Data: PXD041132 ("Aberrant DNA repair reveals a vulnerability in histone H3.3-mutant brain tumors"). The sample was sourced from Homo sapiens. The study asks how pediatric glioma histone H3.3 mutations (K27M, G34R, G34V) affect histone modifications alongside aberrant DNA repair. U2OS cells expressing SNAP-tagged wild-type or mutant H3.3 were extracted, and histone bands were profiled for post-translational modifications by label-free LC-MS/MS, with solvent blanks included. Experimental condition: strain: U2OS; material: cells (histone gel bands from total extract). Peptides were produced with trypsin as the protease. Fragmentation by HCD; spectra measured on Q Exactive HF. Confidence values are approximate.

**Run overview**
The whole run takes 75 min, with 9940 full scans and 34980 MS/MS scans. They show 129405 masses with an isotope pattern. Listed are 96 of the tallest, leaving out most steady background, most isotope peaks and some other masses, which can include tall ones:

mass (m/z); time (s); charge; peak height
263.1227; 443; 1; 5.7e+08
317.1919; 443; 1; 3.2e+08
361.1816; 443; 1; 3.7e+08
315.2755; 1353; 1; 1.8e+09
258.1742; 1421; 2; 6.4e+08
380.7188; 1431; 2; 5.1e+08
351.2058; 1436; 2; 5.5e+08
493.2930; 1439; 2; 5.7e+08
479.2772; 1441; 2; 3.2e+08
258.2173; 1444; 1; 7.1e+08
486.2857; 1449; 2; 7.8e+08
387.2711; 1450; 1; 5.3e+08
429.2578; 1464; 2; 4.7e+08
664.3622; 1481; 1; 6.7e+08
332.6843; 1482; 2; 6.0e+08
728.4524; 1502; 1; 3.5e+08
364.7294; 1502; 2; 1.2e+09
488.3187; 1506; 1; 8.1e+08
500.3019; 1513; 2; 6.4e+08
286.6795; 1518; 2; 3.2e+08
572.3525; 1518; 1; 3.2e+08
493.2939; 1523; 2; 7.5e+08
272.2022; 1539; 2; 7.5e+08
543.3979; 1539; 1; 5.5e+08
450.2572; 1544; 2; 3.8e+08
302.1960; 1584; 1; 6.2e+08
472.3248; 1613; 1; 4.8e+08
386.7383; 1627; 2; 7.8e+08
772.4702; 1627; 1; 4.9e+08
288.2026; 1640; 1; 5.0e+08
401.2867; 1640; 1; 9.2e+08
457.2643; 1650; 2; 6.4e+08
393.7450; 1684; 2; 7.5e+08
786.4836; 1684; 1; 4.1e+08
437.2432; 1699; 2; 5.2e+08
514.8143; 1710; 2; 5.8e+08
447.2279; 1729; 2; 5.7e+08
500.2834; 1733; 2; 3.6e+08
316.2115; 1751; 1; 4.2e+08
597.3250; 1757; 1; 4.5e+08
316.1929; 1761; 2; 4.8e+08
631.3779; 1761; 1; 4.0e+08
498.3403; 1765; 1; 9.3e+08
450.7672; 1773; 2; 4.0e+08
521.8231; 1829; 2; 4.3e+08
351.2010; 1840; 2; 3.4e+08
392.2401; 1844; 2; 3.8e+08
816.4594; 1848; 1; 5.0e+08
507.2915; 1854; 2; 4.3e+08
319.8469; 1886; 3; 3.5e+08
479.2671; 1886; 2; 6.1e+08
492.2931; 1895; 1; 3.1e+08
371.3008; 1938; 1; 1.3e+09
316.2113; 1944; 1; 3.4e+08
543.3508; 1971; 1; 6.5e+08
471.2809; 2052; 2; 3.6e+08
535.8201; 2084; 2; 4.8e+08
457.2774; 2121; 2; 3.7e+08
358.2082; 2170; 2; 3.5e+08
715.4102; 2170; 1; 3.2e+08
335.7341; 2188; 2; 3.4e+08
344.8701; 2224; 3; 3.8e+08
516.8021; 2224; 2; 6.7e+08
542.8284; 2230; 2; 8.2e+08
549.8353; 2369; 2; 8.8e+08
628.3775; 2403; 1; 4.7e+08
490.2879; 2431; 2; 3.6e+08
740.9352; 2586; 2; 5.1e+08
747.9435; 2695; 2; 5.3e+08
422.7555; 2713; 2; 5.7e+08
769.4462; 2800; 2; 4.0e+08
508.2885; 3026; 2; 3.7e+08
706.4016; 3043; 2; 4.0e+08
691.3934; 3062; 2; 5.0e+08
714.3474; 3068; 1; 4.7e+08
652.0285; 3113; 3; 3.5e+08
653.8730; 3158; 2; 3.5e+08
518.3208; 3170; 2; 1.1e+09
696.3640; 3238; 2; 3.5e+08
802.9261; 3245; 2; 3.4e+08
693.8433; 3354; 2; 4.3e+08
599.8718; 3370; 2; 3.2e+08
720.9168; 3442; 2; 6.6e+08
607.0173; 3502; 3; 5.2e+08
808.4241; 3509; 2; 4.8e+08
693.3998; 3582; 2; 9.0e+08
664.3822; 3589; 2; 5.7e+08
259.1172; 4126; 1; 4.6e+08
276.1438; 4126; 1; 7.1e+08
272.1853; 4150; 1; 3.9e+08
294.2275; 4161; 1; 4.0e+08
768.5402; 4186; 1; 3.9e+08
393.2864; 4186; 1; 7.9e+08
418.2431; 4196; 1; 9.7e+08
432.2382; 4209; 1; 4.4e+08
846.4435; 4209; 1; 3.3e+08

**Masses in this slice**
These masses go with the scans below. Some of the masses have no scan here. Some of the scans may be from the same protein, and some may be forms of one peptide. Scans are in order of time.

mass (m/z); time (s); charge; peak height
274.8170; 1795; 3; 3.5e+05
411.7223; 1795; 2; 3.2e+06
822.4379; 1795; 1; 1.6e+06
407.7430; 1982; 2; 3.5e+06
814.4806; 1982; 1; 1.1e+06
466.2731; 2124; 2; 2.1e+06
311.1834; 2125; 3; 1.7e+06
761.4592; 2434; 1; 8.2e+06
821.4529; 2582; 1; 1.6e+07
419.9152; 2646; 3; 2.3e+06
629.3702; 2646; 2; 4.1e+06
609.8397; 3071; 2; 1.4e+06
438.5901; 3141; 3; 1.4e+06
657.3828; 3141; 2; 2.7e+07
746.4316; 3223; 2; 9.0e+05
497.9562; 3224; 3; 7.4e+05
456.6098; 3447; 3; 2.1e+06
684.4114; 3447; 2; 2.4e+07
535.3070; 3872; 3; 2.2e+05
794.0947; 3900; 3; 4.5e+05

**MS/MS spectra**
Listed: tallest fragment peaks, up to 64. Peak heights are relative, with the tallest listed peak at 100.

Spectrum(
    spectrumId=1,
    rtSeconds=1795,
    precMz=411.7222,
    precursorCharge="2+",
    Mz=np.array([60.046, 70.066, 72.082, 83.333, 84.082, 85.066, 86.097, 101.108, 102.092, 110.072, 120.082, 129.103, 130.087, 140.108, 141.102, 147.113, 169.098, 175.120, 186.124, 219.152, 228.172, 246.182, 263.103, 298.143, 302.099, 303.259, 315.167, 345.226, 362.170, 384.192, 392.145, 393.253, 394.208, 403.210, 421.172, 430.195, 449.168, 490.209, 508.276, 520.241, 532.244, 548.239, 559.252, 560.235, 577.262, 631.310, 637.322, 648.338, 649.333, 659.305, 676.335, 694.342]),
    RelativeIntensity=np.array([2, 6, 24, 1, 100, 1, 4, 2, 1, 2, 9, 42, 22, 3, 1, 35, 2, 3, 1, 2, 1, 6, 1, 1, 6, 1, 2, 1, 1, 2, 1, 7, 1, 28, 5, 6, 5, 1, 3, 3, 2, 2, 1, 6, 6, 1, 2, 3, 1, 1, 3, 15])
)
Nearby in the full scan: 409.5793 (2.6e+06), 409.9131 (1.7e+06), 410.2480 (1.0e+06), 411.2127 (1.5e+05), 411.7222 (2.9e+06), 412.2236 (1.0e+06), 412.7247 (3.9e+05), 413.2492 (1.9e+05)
Top candidate: KGEDFVK
Posterior probability: 99%
From: Malate dehydrogenase, mitochondrial (MDH2, P40926)
Peak identities:
m/z 72.082: immonium V
m/z 84.082: immonium K-NH3
m/z 101.108: a1
m/z 120.082: immonium F
m/z 129.103: y1-H2O
m/z 130.087: y1-NH3
m/z 147.113: y1
m/z 169.098: b2-NH3
m/z 186.124: b2
m/z 228.172: y2-H2O
m/z 246.182: y2
m/z 263.103: int. DF
m/z 298.143: b3-NH3
m/z 302.099: int. GED
m/z 315.167: b3
m/z 362.170: int. DFV
m/z 392.145: int. EDF
m/z 393.253: y3
m/z 403.210: prec-NH3^2
m/z 430.195: b4
m/z 449.168: int. GEDF
m/z 508.276: y4
m/z 559.252: b5-H2O
m/z 560.235: b5-NH3
m/z 577.262: b5
m/z 637.322: y5
m/z 648.338: a6
m/z 659.305: b6-NH3
m/z 676.335: b6
m/z 694.342: y6

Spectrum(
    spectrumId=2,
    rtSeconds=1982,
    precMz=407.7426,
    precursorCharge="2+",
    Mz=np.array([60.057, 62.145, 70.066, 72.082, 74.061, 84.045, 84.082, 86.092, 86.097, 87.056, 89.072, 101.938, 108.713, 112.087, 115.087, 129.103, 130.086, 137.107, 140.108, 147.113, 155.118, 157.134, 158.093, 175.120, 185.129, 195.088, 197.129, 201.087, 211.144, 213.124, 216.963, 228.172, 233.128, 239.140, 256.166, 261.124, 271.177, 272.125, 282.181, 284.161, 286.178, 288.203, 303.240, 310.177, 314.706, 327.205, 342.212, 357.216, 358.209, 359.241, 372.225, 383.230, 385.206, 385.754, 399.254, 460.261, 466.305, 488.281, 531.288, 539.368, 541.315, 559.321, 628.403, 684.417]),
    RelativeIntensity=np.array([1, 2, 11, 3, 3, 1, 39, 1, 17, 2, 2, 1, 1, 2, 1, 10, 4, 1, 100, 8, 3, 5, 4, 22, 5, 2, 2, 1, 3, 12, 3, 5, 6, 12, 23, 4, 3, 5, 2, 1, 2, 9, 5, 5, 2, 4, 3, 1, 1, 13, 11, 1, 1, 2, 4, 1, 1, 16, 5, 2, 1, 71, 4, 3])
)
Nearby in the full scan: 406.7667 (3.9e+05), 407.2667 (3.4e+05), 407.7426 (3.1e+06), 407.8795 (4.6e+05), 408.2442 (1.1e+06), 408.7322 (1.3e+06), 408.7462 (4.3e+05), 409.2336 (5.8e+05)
Top candidate: AK[Propionyl]AEAIR
Posterior probability: 90%
From: Stomatin-like protein 2, mitochondrial (STOML2, Q9UJZ1)
Peak identities:
m/z 84.045: immonium E-H2O
m/z 86.097: immonium L/I
m/z 112.087: immonium R-NH3
m/z 157.134: int. AI-CO
m/z 158.093: y1-NH3
m/z 175.120: y1
m/z 185.129: int. AI
m/z 201.087: int. AE
m/z 228.172: a2
m/z 239.140: b2-NH3
m/z 256.166: b2
m/z 271.177: y2-NH3
m/z 272.125: int. AEA
m/z 288.203: y2
m/z 310.177: b3-NH3
m/z 327.205: b3
m/z 342.212: y3-NH3
m/z 359.241: y3
m/z 372.225: y6^2
m/z 385.206: int. K[Propionyl]AE
m/z 488.281: y4
m/z 541.315: y5-H2O
m/z 559.321: y5

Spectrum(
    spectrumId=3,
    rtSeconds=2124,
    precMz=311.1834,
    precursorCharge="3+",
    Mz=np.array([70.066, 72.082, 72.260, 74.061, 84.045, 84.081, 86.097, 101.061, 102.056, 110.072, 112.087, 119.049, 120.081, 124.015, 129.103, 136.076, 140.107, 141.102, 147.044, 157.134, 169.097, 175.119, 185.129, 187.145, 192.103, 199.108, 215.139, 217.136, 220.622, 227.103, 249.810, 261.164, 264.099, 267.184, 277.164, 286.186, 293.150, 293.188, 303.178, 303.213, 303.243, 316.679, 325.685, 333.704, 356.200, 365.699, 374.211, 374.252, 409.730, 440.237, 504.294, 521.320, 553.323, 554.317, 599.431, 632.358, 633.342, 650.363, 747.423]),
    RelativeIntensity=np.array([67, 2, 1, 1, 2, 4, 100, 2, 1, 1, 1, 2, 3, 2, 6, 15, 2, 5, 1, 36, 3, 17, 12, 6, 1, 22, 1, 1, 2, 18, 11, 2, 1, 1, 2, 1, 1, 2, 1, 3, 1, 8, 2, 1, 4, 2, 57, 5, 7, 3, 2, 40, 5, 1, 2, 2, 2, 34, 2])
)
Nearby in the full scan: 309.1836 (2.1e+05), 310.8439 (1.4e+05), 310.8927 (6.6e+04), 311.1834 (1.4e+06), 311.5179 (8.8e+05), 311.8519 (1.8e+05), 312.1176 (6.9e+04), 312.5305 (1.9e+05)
Top candidate: LAPEFAKR
Posterior probability: 99%
From: Peroxiredoxin-6 (PRDX6, P30041)
Peak identities:
m/z 70.066: immonium P
m/z 84.045: immonium E-H2O
m/z 84.081: immonium K-NH3
m/z 86.097: immonium L/I
m/z 102.056: immonium E
m/z 112.087: immonium R-NH3
m/z 120.081: immonium F
m/z 141.102: int. AP-CO
m/z 157.134: a2
m/z 169.097: int. AP
m/z 175.119: y1
m/z 185.129: b2
m/z 199.108: int. PE-CO
m/z 227.103: int. PE
m/z 249.810: y6^3
m/z 261.164: y4^2
m/z 286.186: y2-NH3
m/z 303.213: y2
m/z 316.679: y5-H2O^2
m/z 325.685: y5^2
m/z 365.699: y6-NH3^2
m/z 374.211: y6^2
m/z 374.252: y3
m/z 409.730: y7^2
m/z 504.294: y4-NH3
m/z 521.320: y4
m/z 632.358: y5-H2O
m/z 633.342: y5-NH3
m/z 650.363: y5
m/z 747.423: y6

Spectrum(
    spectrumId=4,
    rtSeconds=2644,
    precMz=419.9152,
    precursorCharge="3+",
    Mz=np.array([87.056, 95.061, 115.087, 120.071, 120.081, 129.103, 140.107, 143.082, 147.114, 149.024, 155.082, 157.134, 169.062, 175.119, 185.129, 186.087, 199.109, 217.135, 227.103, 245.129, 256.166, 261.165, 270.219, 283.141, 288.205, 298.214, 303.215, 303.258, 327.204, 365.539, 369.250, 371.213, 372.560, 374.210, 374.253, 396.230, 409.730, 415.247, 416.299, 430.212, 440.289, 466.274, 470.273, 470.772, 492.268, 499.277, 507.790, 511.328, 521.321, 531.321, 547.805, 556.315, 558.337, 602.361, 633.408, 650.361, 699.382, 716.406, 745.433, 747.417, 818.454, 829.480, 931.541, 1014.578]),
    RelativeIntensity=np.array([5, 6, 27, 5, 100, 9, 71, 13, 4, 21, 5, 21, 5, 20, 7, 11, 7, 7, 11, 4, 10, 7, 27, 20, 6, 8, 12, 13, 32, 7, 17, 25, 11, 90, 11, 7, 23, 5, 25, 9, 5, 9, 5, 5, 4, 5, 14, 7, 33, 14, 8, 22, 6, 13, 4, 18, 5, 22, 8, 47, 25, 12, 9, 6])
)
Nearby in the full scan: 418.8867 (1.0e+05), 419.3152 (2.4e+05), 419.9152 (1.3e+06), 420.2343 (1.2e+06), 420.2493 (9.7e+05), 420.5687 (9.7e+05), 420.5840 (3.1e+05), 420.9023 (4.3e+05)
Relative to scan 3, this peptide measures about 326.20 Da heavier. Recurring here: that scan's y2, y3, y4, y4^2, y5, y6, y6^2 and y7^2. Shifted by that mass: that scan's b2 to 511.328 (b5 here).
Top candidate: AAK[Propionyl]LAPEFAKR
Posterior probability: 90%
From: Peroxiredoxin-6 (PRDX6, P30041)
Peak identities:
m/z 115.087: a2
m/z 120.081: immonium F
m/z 143.082: b2
m/z 157.134: int. LA-CO
m/z 175.119: y1
m/z 185.129: int. LA
m/z 199.109: int. PE-CO
m/z 227.103: int. PE
m/z 256.166: b5^2
m/z 261.165: y4^2
m/z 270.219: int. K[Propionyl]L-CO
m/z 298.214: int. K[Propionyl]L
m/z 303.215: y2
m/z 327.204: b3
m/z 369.250: int. AK[Propionyl]L
m/z 372.560: y9^3
m/z 374.210: y6^2
m/z 374.253: y3
m/z 409.730: y7^2
m/z 440.289: b4
m/z 466.274: y8^2
m/z 511.328: b5
m/z 521.321: y4
m/z 558.337: y9^2
m/z 650.361: y5
m/z 747.417: y6
m/z 818.454: y7
m/z 931.541: y8

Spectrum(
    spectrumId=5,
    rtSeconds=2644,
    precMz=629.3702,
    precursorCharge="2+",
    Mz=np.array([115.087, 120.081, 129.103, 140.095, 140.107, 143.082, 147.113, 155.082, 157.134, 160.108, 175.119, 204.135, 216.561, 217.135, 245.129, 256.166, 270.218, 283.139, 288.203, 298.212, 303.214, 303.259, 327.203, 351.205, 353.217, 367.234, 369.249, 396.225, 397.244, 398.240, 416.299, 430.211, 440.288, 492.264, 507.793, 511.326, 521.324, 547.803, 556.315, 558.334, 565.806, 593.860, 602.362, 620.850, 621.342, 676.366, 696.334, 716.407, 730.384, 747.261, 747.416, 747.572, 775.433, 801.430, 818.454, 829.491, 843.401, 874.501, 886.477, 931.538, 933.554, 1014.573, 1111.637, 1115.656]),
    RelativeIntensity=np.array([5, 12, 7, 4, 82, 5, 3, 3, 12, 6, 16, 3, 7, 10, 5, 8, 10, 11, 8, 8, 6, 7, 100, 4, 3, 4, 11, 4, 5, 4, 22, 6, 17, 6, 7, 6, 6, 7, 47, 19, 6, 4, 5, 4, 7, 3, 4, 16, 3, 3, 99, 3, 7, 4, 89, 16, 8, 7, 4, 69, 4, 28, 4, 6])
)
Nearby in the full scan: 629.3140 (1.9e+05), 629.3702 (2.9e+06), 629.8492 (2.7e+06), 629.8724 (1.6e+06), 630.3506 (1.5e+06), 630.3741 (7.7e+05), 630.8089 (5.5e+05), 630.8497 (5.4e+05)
Same neutral mass as scan 4, at another charge and at about the same time. The peaks in common include scan 4's b5^2, y1, y2, y4, y6, y7, y8 and y9^2.
Top candidate: AAK[Propionyl]LAPEFAKR
Posterior probability: 90%
From: Peroxiredoxin-6 (PRDX6, P30041)
Peak identities:
m/z 115.087: a2
m/z 120.081: immonium F
m/z 143.082: b2
m/z 175.119: y1
m/z 256.166: b5^2
m/z 270.218: int. K[Propionyl]L-CO
m/z 298.212: int. K[Propionyl]L
m/z 303.214: y2
m/z 327.203: b3
m/z 369.249: int. AK[Propionyl]L
m/z 440.288: b4
m/z 511.326: b5
m/z 521.324: y4
m/z 558.334: y9^2
m/z 730.384: y6-NH3
m/z 747.416: y6
m/z 801.430: y7-NH3
m/z 818.454: y7
m/z 931.538: y8
m/z 1115.656: y9

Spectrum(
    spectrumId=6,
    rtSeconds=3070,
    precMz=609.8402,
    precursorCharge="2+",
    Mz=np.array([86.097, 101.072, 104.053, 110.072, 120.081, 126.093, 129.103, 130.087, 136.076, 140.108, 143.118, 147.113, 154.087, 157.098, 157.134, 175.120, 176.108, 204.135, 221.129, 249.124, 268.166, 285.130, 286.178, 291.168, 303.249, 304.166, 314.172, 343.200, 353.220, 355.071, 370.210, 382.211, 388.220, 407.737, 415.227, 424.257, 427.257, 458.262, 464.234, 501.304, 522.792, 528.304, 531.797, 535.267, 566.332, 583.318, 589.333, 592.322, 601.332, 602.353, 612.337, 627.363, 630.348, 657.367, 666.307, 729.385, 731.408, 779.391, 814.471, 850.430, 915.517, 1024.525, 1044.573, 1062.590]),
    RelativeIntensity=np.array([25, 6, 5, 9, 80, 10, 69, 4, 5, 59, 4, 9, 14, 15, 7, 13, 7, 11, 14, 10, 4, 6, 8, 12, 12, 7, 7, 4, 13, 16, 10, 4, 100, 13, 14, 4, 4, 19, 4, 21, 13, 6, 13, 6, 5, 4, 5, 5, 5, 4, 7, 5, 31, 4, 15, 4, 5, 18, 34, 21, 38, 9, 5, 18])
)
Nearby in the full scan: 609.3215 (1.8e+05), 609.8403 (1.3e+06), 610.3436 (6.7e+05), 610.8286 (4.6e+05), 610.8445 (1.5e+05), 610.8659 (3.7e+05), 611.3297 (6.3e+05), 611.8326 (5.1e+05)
Top candidate: GVFTK[Propionyl]ELPSGK
Posterior probability: 90%
From: Peroxiredoxin-6 (PRDX6, P30041)
Peak identities:
m/z 86.097: immonium L/I
m/z 120.081: immonium F
m/z 129.103: a2
m/z 130.087: y1-NH3
m/z 147.113: y1
m/z 157.098: b2
m/z 204.135: y2
m/z 221.129: int. FT-CO
m/z 249.124: int. FT
m/z 268.166: int. TK[Propionyl]-H2O
m/z 286.178: int. TK[Propionyl]
m/z 291.168: y3
m/z 304.166: b3
m/z 314.172: int. K[Propionyl]E
m/z 370.210: y4-H2O
m/z 388.220: y4
m/z 407.737: y7^2
m/z 427.257: int. K[Propionyl]EL
m/z 458.262: y8^2
m/z 501.304: y5
m/z 522.792: y9-H2O^2
m/z 528.304: int. TK[Propionyl]EL
m/z 531.797: y9^2
m/z 589.333: b5
m/z 601.332: prec-NH3^2
m/z 612.337: y6-H2O
m/z 630.348: y6
m/z 814.471: y7
m/z 915.517: y8
m/z 1044.573: y9-H2O
m/z 1062.590: y9

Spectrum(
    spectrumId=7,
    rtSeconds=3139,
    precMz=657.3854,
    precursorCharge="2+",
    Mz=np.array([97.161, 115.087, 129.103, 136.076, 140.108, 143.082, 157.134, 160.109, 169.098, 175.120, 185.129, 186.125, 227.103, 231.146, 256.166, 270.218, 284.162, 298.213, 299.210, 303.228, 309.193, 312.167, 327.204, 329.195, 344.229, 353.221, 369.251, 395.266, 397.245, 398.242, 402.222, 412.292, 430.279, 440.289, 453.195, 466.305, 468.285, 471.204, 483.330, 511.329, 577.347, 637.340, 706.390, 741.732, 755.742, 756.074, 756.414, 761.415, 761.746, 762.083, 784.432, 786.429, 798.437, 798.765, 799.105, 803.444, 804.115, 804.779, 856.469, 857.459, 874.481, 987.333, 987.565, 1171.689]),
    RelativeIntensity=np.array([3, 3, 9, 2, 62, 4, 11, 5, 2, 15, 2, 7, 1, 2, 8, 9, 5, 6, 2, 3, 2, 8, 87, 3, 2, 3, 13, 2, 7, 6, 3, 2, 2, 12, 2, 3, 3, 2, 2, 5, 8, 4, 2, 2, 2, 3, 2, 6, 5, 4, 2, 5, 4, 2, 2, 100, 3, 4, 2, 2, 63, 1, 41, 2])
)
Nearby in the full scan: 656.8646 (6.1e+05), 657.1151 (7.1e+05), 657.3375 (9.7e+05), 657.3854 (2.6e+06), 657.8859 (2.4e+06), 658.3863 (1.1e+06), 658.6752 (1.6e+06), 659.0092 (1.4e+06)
Relative to scan 5, this peptide measures about 56.03 Da heavier. The peaks in common include scan 5's b2, b3, b4, b5, b5^2 and y1. Moved by the same mass: scan 5's y4 to 577.347, y6 to 803.444, y7 to 874.481, y8 to 987.565, y9 to 1171.689.
Top candidate: AAK[Propionyl]LAPEFAK[Propionyl]R
Posterior probability: 90%
From: Peroxiredoxin-6 (PRDX6, P30041)
Peak identities:
m/z 115.087: a2
m/z 143.082: b2
m/z 157.134: int. LA-CO
m/z 169.098: int. AP
m/z 175.120: y1
m/z 185.129: int. LA
m/z 227.103: int. PE
m/z 256.166: b5^2
m/z 270.218: int. K[Propionyl]L-CO
m/z 298.213: int. K[Propionyl]L
m/z 299.210: a3
m/z 309.193: b3-H2O
m/z 327.204: b3
m/z 369.251: int. AK[Propionyl]L
m/z 402.222: y6^2
m/z 412.292: a4
m/z 430.279: y3
m/z 440.289: b4
m/z 466.305: int. K[Propionyl]LAP
m/z 483.330: a5
m/z 511.329: b5
m/z 577.347: y4
m/z 706.390: y5
m/z 803.444: y6
m/z 856.469: y7-H2O
m/z 857.459: y7-NH3
m/z 874.481: y7
m/z 987.565: y8
m/z 1171.689: y9

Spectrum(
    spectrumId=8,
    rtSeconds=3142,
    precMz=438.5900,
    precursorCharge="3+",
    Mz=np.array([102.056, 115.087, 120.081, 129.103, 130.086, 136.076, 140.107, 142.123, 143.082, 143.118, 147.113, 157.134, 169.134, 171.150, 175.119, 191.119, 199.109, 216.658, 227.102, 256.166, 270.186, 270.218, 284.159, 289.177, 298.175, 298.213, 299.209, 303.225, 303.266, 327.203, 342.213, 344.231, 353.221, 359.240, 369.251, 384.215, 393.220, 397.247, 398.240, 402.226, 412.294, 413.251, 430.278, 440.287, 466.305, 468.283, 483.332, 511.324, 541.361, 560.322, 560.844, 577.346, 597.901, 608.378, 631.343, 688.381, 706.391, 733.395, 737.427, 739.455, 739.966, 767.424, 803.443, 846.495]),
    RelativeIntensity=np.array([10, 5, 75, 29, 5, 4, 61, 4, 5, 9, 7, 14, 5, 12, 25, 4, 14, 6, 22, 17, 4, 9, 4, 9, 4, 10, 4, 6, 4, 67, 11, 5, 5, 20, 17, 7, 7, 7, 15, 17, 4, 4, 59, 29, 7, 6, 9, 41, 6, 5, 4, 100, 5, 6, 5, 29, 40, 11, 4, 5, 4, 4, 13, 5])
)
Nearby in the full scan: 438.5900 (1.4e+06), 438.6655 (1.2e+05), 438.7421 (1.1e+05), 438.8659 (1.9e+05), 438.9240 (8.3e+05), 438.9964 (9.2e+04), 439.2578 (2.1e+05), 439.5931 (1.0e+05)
Same neutral mass as scan 7, in a different charge state and at about the same time. Recurring here: that scan's b5, b5^2, y1, y3, y4, y5, y6 and y6^2.
Top candidate: AAK[Propionyl]LAPEFAK[Propionyl]R
Posterior probability: 75%
From: Peroxiredoxin-6 (PRDX6, P30041), if the peptide is right
Peak identities:
m/z 102.056: immonium E
m/z 115.087: a2
m/z 120.081: immonium F
m/z 143.082: b2
m/z 175.119: y1
m/z 199.109: int. PE-CO
m/z 227.102: int. PE
m/z 256.166: b5^2
m/z 270.218: int. K[Propionyl]L-CO
m/z 289.177: y4^2
m/z 298.213: int. K[Propionyl]L
m/z 299.209: a3
m/z 327.203: b3
m/z 342.213: y2-NH3
m/z 359.240: y2
m/z 369.251: int. AK[Propionyl]L
m/z 393.220: y6-H2O^2
m/z 402.226: y6^2
m/z 412.294: a4
m/z 413.251: y3-NH3
m/z 430.278: y3
m/z 440.287: b4
m/z 466.305: int. K[Propionyl]LAP
m/z 483.332: a5
m/z 511.324: b5
m/z 560.322: y4-NH3
m/z 577.346: y4
m/z 608.378: b6
m/z 688.381: y5-H2O
m/z 706.391: y5
m/z 737.427: b7
m/z 803.443: y6

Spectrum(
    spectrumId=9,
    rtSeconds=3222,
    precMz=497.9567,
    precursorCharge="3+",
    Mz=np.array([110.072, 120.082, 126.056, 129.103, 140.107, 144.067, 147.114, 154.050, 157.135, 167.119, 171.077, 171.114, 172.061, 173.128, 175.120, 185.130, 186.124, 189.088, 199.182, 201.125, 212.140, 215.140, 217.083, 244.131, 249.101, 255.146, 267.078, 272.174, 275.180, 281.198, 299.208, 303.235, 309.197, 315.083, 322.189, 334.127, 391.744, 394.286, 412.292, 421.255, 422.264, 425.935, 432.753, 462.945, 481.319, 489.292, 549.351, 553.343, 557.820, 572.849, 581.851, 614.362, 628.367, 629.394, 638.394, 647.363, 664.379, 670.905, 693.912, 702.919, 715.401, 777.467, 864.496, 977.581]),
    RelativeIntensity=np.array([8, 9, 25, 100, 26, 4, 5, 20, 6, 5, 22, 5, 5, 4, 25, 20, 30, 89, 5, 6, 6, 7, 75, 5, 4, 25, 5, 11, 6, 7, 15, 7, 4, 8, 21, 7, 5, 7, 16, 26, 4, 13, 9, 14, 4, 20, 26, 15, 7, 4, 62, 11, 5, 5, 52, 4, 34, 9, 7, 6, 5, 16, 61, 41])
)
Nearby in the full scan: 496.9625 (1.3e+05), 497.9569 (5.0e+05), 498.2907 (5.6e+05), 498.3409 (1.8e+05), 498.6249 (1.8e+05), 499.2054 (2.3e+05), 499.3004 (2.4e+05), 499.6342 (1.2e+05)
Top candidate: SELGKLSLDKVFR
Posterior probability: 99%
From: Stomatin-like protein 2, mitochondrial (STOML2, Q9UJZ1)
Peak identities:
m/z 120.082: immonium F
m/z 171.114: int. LG
m/z 173.128: int. LS-CO
m/z 175.120: y1
m/z 186.124: int. GK
m/z 189.088: a2
m/z 201.125: int. LS
m/z 217.083: b2
m/z 244.131: int. DK
m/z 275.180: y4^2
m/z 299.208: int. LGK
m/z 322.189: y2
m/z 412.292: int. LGKL
m/z 421.255: y3
m/z 425.935: y11^3
m/z 432.753: y7^2
m/z 489.292: y8^2
m/z 549.351: y4
m/z 553.343: y9^2
m/z 572.849: y10-H2O^2
m/z 581.851: y10^2
m/z 628.367: b6
m/z 629.394: y11-H2O^2
m/z 638.394: y11^2
m/z 664.379: y5
m/z 693.912: y12-H2O^2
m/z 702.919: y12^2
m/z 715.401: b7
m/z 777.467: y6
m/z 864.496: y7
m/z 977.581: y8

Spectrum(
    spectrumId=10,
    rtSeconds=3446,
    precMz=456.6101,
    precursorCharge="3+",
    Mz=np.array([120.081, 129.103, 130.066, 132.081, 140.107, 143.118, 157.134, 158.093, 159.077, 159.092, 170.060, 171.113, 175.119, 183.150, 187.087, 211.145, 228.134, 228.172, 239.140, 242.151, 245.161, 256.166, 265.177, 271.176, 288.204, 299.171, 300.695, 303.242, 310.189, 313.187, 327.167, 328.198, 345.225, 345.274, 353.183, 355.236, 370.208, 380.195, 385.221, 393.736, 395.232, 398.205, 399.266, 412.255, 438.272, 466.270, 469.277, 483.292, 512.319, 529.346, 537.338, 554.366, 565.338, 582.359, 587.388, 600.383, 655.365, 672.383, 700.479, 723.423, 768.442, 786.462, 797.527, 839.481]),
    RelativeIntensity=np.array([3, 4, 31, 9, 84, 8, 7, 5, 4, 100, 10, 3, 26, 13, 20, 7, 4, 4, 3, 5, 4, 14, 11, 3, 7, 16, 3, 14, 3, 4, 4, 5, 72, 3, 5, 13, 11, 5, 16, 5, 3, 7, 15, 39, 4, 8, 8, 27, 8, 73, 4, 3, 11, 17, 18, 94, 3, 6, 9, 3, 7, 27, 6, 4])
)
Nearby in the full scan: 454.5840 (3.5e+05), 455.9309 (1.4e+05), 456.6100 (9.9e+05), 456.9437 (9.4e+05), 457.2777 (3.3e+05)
Top candidate: IGIAQVWLPSKR
Posterior probability: 98%
From: Nuclear pore membrane glycoprotein 210-like (NUP210L, Q5VU65)
Peak identities:
m/z 143.118: a2
m/z 158.093: y1-NH3
m/z 159.092: immonium W
m/z 171.113: b2
m/z 175.119: y1
m/z 242.151: int. GIA
m/z 299.171: int. AQV
m/z 300.695: y5^2
m/z 313.187: int. IAQ
m/z 355.236: b4
m/z 370.208: int. GIAQ
m/z 385.221: y6-NH3^2
m/z 393.736: y6^2
m/z 412.255: int. IAQV
m/z 466.270: b5-NH3
m/z 483.292: b5
m/z 554.366: a6
m/z 565.338: b6-NH3
m/z 582.359: b6
m/z 600.383: y5
m/z 768.442: b7
m/z 786.462: y6

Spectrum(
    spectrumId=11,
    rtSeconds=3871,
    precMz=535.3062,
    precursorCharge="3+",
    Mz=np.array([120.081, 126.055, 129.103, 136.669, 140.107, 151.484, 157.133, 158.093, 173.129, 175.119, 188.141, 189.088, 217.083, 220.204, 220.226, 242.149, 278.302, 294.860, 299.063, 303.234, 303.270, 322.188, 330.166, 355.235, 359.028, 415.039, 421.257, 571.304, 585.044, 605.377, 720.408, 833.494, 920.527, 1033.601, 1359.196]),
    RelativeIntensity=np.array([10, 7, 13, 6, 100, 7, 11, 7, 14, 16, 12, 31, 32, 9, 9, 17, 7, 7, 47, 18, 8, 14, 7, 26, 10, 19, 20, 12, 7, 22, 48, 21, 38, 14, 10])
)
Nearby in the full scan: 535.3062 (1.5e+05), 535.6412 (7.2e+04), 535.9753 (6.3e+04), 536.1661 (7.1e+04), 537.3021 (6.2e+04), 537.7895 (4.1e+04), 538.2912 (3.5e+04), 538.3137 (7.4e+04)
Against scan 9, this peptide measures about 112.05 Da heavier. Recurring here: scan 9's b2, y1, y2 and y3.
Top candidate: SELGK[Propionyl]LSLDK[Propionyl]VFR
Posterior probability: 90%
From: Stomatin-like protein 2, mitochondrial (STOML2, Q9UJZ1)
Peak identities:
m/z 120.081: immonium F
m/z 158.093: y1-NH3
m/z 175.119: y1
m/z 189.088: a2
m/z 217.083: b2
m/z 242.149: int. GK[Propionyl]
m/z 322.188: y2
m/z 330.166: b3
m/z 355.235: int. LGK[Propionyl]
m/z 421.257: y3
m/z 571.304: b5
m/z 605.377: y4
m/z 720.408: y5
m/z 833.494: y6
m/z 920.527: y7
m/z 1033.601: y8

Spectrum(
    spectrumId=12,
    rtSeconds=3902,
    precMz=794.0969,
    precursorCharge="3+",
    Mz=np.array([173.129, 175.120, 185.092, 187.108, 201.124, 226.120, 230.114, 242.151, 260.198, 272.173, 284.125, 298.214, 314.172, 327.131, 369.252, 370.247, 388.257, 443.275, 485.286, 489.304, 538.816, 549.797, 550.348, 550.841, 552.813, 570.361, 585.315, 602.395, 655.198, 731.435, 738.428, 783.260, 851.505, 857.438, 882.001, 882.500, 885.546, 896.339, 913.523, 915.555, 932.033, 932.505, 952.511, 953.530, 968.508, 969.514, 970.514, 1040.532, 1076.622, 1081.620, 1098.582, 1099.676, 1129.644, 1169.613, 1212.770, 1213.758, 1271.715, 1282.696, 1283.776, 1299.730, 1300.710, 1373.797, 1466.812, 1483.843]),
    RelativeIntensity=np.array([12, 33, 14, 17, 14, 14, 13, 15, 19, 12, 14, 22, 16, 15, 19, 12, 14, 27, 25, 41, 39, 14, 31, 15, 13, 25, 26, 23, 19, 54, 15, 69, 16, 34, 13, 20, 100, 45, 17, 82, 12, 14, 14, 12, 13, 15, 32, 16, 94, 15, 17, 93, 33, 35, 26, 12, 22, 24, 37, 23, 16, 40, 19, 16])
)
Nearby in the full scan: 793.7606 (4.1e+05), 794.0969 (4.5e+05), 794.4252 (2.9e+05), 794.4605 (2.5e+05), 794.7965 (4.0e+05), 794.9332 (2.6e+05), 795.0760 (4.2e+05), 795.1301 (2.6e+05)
Top candidate: VSSFEEK[Propionyl]MISDAIPELKASIK selected as M+2
Posterior probability: 30%
From: Malate dehydrogenase, mitochondrial (MDH2, P40926), if the peptide is right
Peak identities:
m/z 187.108: b2
m/z 201.124: y4-NH3^2
m/z 260.198: y2
m/z 443.275: y8^2
m/z 885.546: y8
m/z 1271.715: y12

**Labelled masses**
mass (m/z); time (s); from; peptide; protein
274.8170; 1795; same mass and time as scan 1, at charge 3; KGEDFVK; MDH2
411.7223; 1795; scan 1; KGEDFVK; MDH2
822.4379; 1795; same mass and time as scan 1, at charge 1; KGEDFVK; MDH2
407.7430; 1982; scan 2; AK[Propionyl]AEAIR; STOML2
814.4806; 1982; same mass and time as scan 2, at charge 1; AK[Propionyl]AEAIR; STOML2
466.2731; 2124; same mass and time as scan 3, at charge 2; LAPEFAKR; PRDX6
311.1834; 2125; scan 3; LAPEFAKR; PRDX6
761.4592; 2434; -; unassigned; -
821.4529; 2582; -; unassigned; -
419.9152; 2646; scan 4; AAK[Propionyl]LAPEFAKR; PRDX6
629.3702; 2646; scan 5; AAK[Propionyl]LAPEFAKR; PRDX6
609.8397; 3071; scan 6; GVFTK[Propionyl]ELPSGK; PRDX6
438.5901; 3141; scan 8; AAK[Propionyl]LAPEFAK[Propionyl]R (uncertain); PRDX6, if the peptide is right
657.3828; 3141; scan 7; AAK[Propionyl]LAPEFAK[Propionyl]R; PRDX6
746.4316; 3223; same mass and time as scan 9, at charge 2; SELGKLSLDKVFR; STOML2
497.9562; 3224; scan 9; SELGKLSLDKVFR; STOML2
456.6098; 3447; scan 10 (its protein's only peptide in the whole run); IGIAQVWLPSKR; NUP210L (rests on one peptide)
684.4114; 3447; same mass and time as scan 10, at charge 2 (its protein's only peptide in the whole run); IGIAQVWLPSKR; NUP210L (rests on one peptide)
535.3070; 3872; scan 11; SELGK[Propionyl]LSLDK[Propionyl]VFR; STOML2
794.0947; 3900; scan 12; VSSFEEK[Propionyl]MISDAIPELKASIK selected as M+2 (only a guess); MDH2, if the peptide is right

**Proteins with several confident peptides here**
- Scans 2, 9 and 11: 2 peptides of Stomatin-like protein 2, mitochondrial (STOML2, Q9UJZ1). These scans cover residues 136-148 and 253-259 of its 356 residues.
- Scans 3, 4, 5, 6 and 7: 3 peptides of Peroxiredoxin-6 (PRDX6, P30041). These scans cover residues 54-64 and 205-215 of its 224 residues. Scan 8 may belong here too.